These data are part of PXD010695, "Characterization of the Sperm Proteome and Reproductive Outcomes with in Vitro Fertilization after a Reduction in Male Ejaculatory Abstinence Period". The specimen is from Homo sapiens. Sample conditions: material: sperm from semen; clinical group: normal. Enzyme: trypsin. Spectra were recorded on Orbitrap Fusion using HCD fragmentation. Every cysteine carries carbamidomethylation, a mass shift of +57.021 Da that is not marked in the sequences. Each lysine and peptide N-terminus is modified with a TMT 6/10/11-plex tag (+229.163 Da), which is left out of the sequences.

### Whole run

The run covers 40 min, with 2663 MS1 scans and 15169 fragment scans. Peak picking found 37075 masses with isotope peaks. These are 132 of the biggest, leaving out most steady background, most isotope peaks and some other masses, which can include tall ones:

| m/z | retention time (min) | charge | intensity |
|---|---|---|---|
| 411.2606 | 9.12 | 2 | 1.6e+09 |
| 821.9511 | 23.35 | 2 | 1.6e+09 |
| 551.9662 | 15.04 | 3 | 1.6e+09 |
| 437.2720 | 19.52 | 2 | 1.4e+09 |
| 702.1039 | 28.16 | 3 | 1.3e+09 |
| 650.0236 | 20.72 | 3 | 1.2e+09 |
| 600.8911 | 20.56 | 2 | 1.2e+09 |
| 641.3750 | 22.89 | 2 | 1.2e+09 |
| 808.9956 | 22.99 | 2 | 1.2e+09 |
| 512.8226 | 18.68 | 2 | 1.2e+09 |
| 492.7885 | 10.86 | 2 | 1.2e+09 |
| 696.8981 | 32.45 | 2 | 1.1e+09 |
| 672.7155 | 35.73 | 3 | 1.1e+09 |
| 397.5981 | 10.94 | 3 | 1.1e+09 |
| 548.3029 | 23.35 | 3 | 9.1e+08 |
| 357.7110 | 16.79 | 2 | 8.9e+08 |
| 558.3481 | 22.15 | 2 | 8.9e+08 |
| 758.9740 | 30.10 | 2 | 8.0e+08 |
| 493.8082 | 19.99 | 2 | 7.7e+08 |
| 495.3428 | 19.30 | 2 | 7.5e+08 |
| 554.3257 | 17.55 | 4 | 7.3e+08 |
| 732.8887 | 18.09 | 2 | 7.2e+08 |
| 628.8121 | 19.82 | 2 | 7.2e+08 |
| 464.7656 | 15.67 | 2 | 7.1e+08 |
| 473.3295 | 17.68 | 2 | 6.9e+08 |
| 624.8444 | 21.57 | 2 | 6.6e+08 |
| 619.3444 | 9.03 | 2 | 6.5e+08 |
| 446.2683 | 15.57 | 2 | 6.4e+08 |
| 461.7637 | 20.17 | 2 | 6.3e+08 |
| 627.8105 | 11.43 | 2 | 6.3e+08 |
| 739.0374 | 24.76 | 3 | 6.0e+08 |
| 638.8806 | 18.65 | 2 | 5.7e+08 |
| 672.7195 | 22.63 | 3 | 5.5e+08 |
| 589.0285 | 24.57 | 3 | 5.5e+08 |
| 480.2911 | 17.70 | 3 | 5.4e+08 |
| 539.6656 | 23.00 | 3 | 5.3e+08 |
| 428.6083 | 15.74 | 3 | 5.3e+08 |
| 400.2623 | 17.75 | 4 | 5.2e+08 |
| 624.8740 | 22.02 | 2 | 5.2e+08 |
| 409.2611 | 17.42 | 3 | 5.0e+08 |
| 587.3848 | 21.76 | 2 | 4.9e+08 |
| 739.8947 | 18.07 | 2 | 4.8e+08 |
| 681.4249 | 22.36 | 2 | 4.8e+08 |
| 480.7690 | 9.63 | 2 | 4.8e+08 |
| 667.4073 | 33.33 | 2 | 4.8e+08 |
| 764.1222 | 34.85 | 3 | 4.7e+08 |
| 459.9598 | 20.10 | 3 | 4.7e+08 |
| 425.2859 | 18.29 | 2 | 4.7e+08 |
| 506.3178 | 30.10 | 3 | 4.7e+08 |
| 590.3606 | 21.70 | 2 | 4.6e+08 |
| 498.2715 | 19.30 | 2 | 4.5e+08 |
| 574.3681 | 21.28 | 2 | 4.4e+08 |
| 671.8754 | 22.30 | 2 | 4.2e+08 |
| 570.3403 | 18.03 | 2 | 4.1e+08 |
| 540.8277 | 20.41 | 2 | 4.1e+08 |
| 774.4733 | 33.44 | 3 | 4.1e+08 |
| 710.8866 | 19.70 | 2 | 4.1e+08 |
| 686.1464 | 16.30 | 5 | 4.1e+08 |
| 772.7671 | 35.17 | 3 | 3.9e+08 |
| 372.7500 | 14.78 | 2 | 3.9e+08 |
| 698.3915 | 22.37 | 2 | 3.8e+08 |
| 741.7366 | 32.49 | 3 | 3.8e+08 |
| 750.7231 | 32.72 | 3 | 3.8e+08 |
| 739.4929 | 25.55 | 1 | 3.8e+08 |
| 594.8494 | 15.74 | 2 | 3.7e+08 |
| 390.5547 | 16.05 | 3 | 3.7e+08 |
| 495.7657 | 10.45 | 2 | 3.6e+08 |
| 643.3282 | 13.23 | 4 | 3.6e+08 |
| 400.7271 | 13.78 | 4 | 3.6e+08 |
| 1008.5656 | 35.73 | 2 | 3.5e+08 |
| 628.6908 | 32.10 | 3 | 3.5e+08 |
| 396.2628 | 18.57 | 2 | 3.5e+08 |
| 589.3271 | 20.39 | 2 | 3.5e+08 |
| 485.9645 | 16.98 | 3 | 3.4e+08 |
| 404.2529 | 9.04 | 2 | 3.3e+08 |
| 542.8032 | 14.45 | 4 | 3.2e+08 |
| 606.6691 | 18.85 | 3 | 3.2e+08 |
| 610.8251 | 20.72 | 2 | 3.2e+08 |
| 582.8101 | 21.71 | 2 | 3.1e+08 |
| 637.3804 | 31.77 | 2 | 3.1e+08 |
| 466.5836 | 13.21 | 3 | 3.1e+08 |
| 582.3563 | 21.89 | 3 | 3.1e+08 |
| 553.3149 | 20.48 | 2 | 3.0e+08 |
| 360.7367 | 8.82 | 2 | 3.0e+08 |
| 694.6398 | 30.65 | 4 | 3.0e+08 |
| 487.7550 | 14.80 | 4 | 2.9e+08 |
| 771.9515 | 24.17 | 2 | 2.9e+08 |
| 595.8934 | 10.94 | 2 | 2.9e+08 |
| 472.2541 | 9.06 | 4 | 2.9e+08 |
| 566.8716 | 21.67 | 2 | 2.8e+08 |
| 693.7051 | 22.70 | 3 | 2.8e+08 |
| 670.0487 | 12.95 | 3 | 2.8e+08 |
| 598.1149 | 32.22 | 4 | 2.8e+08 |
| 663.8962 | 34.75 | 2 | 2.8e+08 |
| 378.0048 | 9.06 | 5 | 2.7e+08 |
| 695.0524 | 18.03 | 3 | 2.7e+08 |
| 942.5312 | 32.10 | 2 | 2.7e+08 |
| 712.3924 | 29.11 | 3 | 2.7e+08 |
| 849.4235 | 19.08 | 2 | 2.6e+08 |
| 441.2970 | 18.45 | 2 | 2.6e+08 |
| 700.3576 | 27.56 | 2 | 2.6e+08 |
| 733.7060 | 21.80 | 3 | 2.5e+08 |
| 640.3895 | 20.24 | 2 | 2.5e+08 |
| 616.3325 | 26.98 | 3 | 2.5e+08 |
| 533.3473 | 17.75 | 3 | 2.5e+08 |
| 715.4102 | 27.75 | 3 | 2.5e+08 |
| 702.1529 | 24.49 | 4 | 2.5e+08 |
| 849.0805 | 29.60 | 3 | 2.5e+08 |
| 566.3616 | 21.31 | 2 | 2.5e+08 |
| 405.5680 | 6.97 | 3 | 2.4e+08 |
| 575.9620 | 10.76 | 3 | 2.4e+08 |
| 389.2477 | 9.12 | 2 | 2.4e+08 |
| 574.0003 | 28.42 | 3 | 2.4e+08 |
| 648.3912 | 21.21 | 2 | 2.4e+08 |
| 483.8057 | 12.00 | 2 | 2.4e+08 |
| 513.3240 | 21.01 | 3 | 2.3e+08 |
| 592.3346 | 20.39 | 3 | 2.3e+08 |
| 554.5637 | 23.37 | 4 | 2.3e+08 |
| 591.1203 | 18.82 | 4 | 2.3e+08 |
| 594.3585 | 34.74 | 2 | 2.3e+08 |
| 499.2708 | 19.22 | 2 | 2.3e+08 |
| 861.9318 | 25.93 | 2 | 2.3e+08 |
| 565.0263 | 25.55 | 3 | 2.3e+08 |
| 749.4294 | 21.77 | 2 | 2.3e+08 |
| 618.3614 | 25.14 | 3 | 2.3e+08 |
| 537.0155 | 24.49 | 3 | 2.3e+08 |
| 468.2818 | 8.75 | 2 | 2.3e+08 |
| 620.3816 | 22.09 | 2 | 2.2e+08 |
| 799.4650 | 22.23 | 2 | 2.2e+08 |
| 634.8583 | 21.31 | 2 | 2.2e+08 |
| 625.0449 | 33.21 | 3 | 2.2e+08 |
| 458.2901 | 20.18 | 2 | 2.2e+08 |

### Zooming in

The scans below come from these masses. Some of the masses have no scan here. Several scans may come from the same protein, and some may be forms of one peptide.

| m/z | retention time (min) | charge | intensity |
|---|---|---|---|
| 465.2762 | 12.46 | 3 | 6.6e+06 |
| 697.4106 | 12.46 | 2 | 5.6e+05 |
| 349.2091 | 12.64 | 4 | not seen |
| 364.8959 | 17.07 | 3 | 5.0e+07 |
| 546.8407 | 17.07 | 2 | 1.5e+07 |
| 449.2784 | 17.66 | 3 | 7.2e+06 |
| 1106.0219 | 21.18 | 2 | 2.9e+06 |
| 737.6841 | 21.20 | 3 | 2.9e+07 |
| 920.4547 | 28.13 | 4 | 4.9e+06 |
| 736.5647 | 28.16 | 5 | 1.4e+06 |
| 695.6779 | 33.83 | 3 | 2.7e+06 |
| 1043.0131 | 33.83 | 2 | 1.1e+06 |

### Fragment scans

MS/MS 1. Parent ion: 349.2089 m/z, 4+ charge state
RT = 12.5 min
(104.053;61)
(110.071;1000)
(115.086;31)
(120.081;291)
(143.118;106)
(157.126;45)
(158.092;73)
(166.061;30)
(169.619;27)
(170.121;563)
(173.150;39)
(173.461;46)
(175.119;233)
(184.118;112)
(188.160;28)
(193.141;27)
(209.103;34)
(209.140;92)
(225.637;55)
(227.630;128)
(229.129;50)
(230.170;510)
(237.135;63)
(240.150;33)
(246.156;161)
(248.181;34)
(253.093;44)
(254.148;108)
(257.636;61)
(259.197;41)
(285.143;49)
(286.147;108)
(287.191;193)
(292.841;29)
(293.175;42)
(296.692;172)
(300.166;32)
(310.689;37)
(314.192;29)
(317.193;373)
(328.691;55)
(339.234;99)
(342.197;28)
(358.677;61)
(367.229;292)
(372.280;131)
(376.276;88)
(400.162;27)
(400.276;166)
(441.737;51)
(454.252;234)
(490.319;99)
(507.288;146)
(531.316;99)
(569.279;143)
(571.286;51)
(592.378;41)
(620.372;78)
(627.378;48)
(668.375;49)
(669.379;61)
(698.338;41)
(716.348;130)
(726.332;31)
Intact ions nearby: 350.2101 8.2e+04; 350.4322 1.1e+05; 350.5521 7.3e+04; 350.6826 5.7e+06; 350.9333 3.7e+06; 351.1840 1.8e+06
Peak assignments:
mz,ion
104.05,immonium M
110.07,immonium H
230.17,whole tag
259.20,a1
287.19,b1
314.19,y3^2
372.28,a2
376.28,y1
400.28,b2
490.32,y2
531.32,b3
627.38,y3
668.38,b4
ID: GLMHVHNK
How sure: 99%
Alternatives: n/a

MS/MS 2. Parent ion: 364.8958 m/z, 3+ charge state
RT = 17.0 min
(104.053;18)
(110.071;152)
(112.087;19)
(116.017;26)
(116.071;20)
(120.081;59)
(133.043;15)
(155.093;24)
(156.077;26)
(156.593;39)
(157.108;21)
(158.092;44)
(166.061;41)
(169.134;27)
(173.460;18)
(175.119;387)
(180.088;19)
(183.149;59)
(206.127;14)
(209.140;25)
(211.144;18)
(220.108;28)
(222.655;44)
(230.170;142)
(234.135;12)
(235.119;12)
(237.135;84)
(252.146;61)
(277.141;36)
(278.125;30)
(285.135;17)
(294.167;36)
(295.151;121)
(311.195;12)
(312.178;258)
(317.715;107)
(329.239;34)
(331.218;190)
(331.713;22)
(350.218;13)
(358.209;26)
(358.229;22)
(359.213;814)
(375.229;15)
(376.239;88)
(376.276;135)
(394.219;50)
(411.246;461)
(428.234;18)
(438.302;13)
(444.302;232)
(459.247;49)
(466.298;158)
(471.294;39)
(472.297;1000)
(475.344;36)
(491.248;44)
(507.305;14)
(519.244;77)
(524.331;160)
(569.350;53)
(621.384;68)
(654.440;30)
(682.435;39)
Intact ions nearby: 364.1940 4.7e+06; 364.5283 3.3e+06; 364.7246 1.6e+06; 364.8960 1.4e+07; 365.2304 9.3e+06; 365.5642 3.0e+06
Peak assignments:
mz,ion
110.07,immonium H
112.09,immonium R-NH3
156.59,y2^2
157.11,y1-H2O
158.09,y1-NH3
175.12,y1
183.15,internal-IP-CO
206.13,y3^2
209.14,internal-VH-CO
211.14,internal-IP
230.17,whole tag
237.14,internal-VH
294.17,y2-H2O
295.15,y2-NH3
311.20,y5^2
312.18,y2
331.22,a1
350.22,internal-IVH
359.21,b1
394.22,y3-NH3
411.25,y3
444.30,a2
472.30,b2
507.31,y4-NH3
524.33,y4
569.35,b3
621.38,y5
654.44,a4
682.44,b4
ID: EIPIVHR
How sure: 90%
Alternatives: ELPIVHR (confidence 10%)

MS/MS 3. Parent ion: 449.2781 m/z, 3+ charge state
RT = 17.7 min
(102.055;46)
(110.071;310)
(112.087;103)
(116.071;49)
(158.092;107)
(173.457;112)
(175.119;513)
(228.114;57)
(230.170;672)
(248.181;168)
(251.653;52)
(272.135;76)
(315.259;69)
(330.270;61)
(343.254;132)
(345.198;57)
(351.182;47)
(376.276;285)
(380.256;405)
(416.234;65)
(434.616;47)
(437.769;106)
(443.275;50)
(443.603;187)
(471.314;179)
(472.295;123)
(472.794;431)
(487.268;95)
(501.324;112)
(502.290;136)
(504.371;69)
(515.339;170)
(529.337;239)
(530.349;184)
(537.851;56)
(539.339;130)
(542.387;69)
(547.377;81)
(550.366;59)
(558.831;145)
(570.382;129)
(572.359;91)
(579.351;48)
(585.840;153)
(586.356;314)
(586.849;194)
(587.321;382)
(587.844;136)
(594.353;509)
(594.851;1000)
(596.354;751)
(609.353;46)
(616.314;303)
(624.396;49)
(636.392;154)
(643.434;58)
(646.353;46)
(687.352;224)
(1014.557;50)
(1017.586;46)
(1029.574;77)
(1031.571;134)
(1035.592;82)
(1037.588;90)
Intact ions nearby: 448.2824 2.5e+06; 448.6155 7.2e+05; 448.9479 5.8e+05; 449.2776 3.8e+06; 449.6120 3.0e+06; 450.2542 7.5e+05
Peak assignments:
mz,ion
102.06,immonium E
112.09,immonium R-NH3
158.09,y1-NH3
175.12,y1
230.17,whole tag
272.14,y2-NH3
315.26,a1
343.25,b1
380.26,y4^2
437.77,y5^2
443.28,parent-H2O^3
443.60,parent-NH3^3
472.30,b2
472.79,b4^2
502.29,y6^2
529.34,b5^2
586.36,b6^2
587.32,b3
ID: LEDKLNR
How sure: 99%
Alternatives: n/a

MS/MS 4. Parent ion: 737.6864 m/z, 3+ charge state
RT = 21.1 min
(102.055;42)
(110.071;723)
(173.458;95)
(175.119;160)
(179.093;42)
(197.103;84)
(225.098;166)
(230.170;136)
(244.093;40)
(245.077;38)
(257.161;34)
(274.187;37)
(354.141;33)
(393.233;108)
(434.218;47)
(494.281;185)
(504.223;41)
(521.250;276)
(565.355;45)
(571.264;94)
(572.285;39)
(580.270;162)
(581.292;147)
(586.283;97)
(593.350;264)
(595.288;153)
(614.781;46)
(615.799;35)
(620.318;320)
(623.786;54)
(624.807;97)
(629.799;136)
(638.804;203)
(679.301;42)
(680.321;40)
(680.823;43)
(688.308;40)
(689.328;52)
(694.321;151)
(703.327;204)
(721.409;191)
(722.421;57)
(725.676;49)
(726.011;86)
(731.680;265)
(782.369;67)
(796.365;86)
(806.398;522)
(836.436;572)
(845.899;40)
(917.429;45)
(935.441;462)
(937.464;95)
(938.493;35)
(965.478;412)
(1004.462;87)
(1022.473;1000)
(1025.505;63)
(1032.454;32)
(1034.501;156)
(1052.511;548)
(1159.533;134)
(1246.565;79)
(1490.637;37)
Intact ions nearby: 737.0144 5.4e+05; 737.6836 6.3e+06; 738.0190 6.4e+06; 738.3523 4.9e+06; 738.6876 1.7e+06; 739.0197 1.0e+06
Peak assignments:
mz,ion
102.06,immonium E
110.07,immonium H
175.12,y1
197.10,internal-SH-CO
225.10,internal-SH
230.17,whole tag
244.09,internal-QD
245.08,internal-DE
257.16,y2-NH3
274.19,y2
354.14,internal-ESH
393.23,b1
434.22,y3
494.28,b2
504.22,y4-NH3
521.25,y4
565.36,a3
571.26,y9-H2O^2
580.27,y9^2
586.28,b8-H2O^2
593.35,b3
595.29,b8^2
614.78,y10-H2O^2
620.32,y5
623.79,y10^2
629.80,b9-H2O^2
638.80,b9^2
679.30,y11-H2O^2
688.31,y11^2
694.32,b10-H2O^2
703.33,b10^2
721.41,b4
731.68,parent-H2O^3
796.37,b11^2
806.40,y6
836.44,b5
845.90,b12^2
917.43,y7-H2O
935.44,y7
965.48,b6
1004.46,y8-H2O
1022.47,y8
1034.50,b7-H2O
1052.51,b7
1159.53,y9
1246.57,y10
1490.64,y12
ID: YTVQDESHSEWVSCVR
How sure: 99%
Alternatives: n/a

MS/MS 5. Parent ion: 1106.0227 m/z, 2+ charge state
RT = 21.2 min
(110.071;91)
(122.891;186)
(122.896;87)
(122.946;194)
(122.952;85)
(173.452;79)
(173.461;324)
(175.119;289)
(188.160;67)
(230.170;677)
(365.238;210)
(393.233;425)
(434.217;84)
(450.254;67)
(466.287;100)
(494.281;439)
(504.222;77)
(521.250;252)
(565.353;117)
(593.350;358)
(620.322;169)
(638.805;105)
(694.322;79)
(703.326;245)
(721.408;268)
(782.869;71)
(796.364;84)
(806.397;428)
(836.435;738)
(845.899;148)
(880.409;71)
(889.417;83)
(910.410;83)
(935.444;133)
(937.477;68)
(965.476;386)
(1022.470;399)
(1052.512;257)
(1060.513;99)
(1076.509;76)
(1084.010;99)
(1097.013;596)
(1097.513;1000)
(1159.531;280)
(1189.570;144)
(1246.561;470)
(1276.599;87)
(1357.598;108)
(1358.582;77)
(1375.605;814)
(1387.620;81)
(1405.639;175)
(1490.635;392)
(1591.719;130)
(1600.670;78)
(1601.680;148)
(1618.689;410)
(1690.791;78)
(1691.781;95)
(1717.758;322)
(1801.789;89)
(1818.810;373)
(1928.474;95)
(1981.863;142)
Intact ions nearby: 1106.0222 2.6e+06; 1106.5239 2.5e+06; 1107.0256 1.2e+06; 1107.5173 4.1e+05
Same neutral mass as scan 4, at another charge and at about the same time. Shared peaks include scan 4's y4, y5, y6, y7, y8, y9, y10 and y12.
Peak assignments:
mz,ion
110.07,immonium H
175.12,y1
230.17,whole tag
365.24,a1
393.23,b1
434.22,y3
466.29,a2
494.28,b2
504.22,y4-NH3
521.25,y4
565.35,a3
593.35,b3
620.32,y5
638.81,b9^2
694.32,b10-H2O^2
703.33,b10^2
721.41,b4
796.36,b11^2
806.40,y6
836.44,b5
845.90,b12^2
880.41,b13-H2O^2
889.42,b13^2
935.44,y7
937.48,a6
965.48,b6
1022.47,y8
1052.51,b7
1097.01,parent-H2O^2
1097.51,parent-NH3^2
1159.53,y9
1189.57,b8
1246.56,y10
1276.60,b9
1357.60,y11-H2O
1358.58,y11-NH3
1375.61,y11
1405.64,b10
1490.64,y12
1591.72,b11
1600.67,y13-H2O
1601.68,y13-H2O+i
1618.69,y13
1690.79,b12
1691.78,b12+i
1717.76,y14
1801.79,y15-NH3
1818.81,y15
ID: YTVQDESHSEWVSCVR
How sure: 99%
Alternatives: n/a

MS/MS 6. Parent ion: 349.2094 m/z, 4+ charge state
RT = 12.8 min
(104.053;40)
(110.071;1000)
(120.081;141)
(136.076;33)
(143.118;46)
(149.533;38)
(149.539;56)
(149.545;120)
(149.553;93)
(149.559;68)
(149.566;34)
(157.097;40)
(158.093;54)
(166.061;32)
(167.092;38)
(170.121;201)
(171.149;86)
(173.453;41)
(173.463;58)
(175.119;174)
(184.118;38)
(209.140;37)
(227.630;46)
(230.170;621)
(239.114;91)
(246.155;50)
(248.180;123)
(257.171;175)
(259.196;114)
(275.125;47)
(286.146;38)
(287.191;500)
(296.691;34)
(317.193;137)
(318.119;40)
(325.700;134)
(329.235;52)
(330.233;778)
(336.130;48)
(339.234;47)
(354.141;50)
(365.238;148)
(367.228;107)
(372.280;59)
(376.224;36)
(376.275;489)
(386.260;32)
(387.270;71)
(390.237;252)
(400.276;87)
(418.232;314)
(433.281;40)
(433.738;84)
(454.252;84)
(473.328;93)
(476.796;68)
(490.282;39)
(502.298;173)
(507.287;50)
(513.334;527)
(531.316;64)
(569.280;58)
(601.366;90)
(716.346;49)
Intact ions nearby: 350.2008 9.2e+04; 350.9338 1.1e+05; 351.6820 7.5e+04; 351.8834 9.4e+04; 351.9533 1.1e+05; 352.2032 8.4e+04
The same precursor as scan 1 and at about the same time. Recurring here: that scan's b1, b2, b3 and y1.
Peak assignments:
mz,ion
104.05,immonium M
110.07,immonium H
230.17,whole tag
259.20,a1
287.19,b1
372.28,a2
376.28,y1
400.28,b2
531.32,b3
ID: GLMHVHNK
How sure: 75%
Alternatives: GLMHVNHK (confidence 15%)

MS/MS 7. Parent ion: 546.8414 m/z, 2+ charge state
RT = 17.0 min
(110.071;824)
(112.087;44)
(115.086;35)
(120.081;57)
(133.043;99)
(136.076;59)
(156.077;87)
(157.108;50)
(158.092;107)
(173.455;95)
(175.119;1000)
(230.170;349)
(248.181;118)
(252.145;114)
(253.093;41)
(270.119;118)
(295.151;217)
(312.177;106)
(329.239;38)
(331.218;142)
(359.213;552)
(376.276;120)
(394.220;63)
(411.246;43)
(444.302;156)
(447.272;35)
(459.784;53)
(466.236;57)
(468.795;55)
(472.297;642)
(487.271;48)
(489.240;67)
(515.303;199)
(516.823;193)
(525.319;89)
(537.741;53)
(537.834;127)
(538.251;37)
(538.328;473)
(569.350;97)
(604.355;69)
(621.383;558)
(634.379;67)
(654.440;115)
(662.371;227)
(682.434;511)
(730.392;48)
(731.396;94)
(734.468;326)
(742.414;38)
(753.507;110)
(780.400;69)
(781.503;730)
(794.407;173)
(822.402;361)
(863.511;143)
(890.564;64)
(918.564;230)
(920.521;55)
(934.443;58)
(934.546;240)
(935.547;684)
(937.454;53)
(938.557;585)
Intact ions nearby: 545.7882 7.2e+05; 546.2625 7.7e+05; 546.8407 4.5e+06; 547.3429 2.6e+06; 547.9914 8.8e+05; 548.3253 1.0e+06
Same neutral mass as scan 2, in a different charge state and at about the same time. Shared peaks include that scan's b1, b2, b3, b4, y1, y2, y3 and y5.
Peak assignments:
mz,ion
110.07,immonium H
112.09,immonium R-NH3
157.11,y1-H2O
158.09,y1-NH3
175.12,y1
230.17,whole tag
295.15,y2-NH3
312.18,y2
331.22,a1
359.21,b1
394.22,y3-NH3
411.25,y3
444.30,a2
447.27,internal-PIVH
459.78,b6^2
472.30,b2
537.83,parent-H2O^2
538.33,parent-NH3^2
569.35,b3
604.36,y5-NH3
621.38,y5
654.44,a4
682.43,b4
734.47,y6
753.51,a5
781.50,b5
890.56,a6
918.56,b6
ID: EIPIVHR
How sure: 90%
Alternatives: ELPIVHR (confidence 10%)

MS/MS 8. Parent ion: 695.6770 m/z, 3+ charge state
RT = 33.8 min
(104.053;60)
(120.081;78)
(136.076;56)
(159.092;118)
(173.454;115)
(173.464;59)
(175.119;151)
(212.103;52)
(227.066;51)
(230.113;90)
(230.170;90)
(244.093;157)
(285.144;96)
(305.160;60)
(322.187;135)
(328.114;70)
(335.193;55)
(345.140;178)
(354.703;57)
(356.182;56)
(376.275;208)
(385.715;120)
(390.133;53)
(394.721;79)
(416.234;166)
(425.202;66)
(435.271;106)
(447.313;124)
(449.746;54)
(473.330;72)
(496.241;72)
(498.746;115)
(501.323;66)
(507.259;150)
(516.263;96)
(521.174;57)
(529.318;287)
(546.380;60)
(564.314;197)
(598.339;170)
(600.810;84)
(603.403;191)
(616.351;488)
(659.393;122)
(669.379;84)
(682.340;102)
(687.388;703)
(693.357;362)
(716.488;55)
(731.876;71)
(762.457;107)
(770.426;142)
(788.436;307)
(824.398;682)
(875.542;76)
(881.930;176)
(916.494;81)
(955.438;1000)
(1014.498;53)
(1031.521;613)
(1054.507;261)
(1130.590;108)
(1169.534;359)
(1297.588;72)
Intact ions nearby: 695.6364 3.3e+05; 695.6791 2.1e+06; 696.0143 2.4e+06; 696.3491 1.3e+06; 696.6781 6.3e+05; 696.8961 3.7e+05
Peak assignments:
mz,ion
104.05,immonium M
120.08,immonium F
175.12,y1
212.10,internal-TQ-H2O
230.11,internal-TQ
230.17,whole tag
244.09,internal-QD
305.16,y2-NH3
322.19,y2
345.14,internal-TQD
390.13,internal-MEE
416.23,b2
435.27,y3
501.32,a3
521.17,internal-MMEE
529.32,b3
564.31,y4
598.34,b4-H2O
616.35,b4
659.39,a5
669.38,b5-H2O
687.39,b5
693.36,y5
770.43,b6-H2O
788.44,b6
824.40,y6
916.49,b7
955.44,y7
1014.50,b8-NH3
1031.52,b8
1054.51,y8
1130.59,b9
1169.53,y9
1297.59,y10
ID: GEISATQDVMMEEIFR
How sure: 99%
Alternatives: n/a

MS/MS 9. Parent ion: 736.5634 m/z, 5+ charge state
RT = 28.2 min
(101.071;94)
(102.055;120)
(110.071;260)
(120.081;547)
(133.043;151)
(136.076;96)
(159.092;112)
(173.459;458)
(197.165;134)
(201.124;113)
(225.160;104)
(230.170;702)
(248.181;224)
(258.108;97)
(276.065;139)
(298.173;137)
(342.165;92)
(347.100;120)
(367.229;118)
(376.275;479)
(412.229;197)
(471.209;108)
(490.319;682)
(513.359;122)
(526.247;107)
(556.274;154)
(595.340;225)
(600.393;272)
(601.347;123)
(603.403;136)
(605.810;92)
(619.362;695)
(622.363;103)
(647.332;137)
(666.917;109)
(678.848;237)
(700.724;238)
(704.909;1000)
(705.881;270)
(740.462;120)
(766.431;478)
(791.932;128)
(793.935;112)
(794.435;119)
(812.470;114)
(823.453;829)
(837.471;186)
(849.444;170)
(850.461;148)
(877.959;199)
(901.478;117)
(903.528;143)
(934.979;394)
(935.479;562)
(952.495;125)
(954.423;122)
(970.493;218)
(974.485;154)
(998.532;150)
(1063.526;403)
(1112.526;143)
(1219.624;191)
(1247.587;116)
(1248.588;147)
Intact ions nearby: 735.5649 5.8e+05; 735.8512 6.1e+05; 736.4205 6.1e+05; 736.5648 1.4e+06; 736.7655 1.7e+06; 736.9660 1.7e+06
Peak assignments:
mz,ion
101.07,immonium Q
102.06,immonium E
110.07,immonium H
120.08,immonium F
133.04,immonium C(cam)
230.17,whole tag
258.11,internal-AAD
276.07,internal-CD
298.17,b3^2
347.10,internal-CDA
367.23,b1
376.28,y1
412.23,b5^2
490.32,y2
595.34,b3
601.35,y3-H2O
619.36,y3
647.33,b16^3
678.85,b10^2
766.43,y4
791.93,b12^2
823.45,b5
837.47,y5
849.44,b13^2
877.96,b14^2
934.98,b15^2
935.48,b15^2+i
952.50,y6
970.49,b16^2
1063.53,b18^2
1112.53,y7
1219.62,b9
ID: HIDIDPNNAHILDGNAADLQAECDAFENK
How sure: 99%
Alternatives: n/a

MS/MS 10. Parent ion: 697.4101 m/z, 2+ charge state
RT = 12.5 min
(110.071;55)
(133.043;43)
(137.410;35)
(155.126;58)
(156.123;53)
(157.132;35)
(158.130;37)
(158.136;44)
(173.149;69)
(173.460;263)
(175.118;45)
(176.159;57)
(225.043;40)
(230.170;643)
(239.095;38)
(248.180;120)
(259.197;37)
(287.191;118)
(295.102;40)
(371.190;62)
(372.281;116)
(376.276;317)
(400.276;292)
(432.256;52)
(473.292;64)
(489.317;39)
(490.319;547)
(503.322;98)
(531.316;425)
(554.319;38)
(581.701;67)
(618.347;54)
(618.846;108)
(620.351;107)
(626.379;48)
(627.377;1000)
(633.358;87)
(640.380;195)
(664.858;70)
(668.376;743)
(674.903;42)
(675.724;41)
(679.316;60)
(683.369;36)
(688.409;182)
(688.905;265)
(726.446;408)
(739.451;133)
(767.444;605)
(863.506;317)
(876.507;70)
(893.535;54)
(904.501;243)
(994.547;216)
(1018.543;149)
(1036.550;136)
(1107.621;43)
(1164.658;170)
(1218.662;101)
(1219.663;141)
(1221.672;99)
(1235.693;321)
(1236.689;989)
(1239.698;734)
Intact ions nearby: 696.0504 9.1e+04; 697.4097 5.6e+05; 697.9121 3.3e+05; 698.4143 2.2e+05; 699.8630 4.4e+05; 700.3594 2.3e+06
Same neutral mass as scan 1, at another charge and at about the same time. Shared peaks include scan 1's b1, b2, b3, b4, y1, y2 and y3.
Peak assignments:
mz,ion
110.07,immonium H
230.17,whole tag
259.20,a1
287.19,b1
372.28,a2
376.28,y1
400.28,b2
432.26,y5^2
473.29,y2-NH3
490.32,y2
503.32,a3
531.32,b3
554.32,y7^2
627.38,y3
640.38,a4
668.38,b4
688.41,parent-H2O^2
688.91,parent-H2O^2+i
726.45,y4
739.45,a5
767.44,b5
863.51,y5
876.51,a6
904.50,b6
994.55,y6
1018.54,b7
1107.62,y7
ID: GLMHVHNK
How sure: 99%
Alternatives: n/a

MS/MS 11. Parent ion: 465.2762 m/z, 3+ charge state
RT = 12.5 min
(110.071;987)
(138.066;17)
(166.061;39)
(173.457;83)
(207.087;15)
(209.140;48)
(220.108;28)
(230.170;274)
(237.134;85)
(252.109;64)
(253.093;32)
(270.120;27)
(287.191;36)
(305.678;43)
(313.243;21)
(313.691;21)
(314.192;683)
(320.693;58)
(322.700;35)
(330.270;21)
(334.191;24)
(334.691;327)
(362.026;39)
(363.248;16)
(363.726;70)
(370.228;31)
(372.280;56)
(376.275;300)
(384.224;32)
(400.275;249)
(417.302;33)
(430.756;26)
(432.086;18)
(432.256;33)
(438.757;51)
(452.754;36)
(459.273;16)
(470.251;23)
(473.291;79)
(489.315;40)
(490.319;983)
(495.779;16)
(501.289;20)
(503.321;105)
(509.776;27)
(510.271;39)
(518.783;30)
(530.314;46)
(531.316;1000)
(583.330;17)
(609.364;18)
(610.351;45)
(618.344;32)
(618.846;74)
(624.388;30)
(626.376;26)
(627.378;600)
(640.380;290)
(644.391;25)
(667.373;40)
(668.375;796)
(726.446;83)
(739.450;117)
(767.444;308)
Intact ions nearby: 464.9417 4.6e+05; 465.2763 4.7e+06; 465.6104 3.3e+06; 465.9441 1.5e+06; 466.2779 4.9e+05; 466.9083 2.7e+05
Same neutral mass as scan 1, in a different charge state and at about the same time. Recurring here: scan 1's b1, b2, b3, b4, y1, y2, y3 and y3^2.
Peak assignments:
mz,ion
110.07,immonium H
209.14,internal-HV-CO
230.17,whole tag
237.13,internal-HV
252.11,internal-HN
287.19,b1
305.68,y3-NH3^2
314.19,y3^2
334.69,b4^2
363.73,y4^2
372.28,a2
376.28,y1
384.22,b5^2
400.28,b2
432.26,y5^2
452.75,b6^2
459.27,parent-H2O^3
473.29,y2-NH3
490.32,y2
503.32,a3
509.78,b7^2
531.32,b3
609.36,y3-H2O
610.35,y3-NH3
627.38,y3
640.38,a4
668.38,b4
726.45,y4
739.45,a5
767.44,b5
ID: GLMHVHNK
How sure: 99%
Alternatives: n/a

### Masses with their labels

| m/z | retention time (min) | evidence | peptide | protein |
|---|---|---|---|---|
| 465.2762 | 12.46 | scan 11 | GLMHVHNK | GNPDA2 |
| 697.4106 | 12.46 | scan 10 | GLMHVHNK | GNPDA2 |
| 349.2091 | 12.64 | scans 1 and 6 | GLMHVHNK | GNPDA2 |
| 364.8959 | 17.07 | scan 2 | EIPIVHR | SEC11A |
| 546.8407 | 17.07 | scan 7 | EIPIVHR | SEC11A |
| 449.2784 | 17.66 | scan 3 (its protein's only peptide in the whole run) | LEDKLNR | NRBP1 (rests on one peptide) |
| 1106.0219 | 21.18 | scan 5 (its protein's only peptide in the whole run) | YTVQDESHSEWVSCVR | RACK1 (rests on one peptide) |
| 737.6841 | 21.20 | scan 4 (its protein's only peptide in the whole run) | YTVQDESHSEWVSCVR | RACK1 (rests on one peptide) |
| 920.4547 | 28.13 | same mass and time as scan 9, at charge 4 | HIDIDPNNAHILDGNAADLQAECDAFENK | GNPDA2 |
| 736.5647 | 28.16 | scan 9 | HIDIDPNNAHILDGNAADLQAECDAFENK | GNPDA2 |
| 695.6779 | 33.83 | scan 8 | GEISATQDVMMEEIFR | BLMH |
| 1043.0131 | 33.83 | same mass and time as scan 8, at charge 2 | GEISATQDVMMEEIFR | BLMH |

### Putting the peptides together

- Scans 1, 9, 10 and 11: 2 peptides of Glucosamine-6-phosphate deaminase 2 (GNPDA2, Q8TDQ7). These scans cover residues 96-124 and 257-264 of its 276 residues. Scan 6 may belong here too.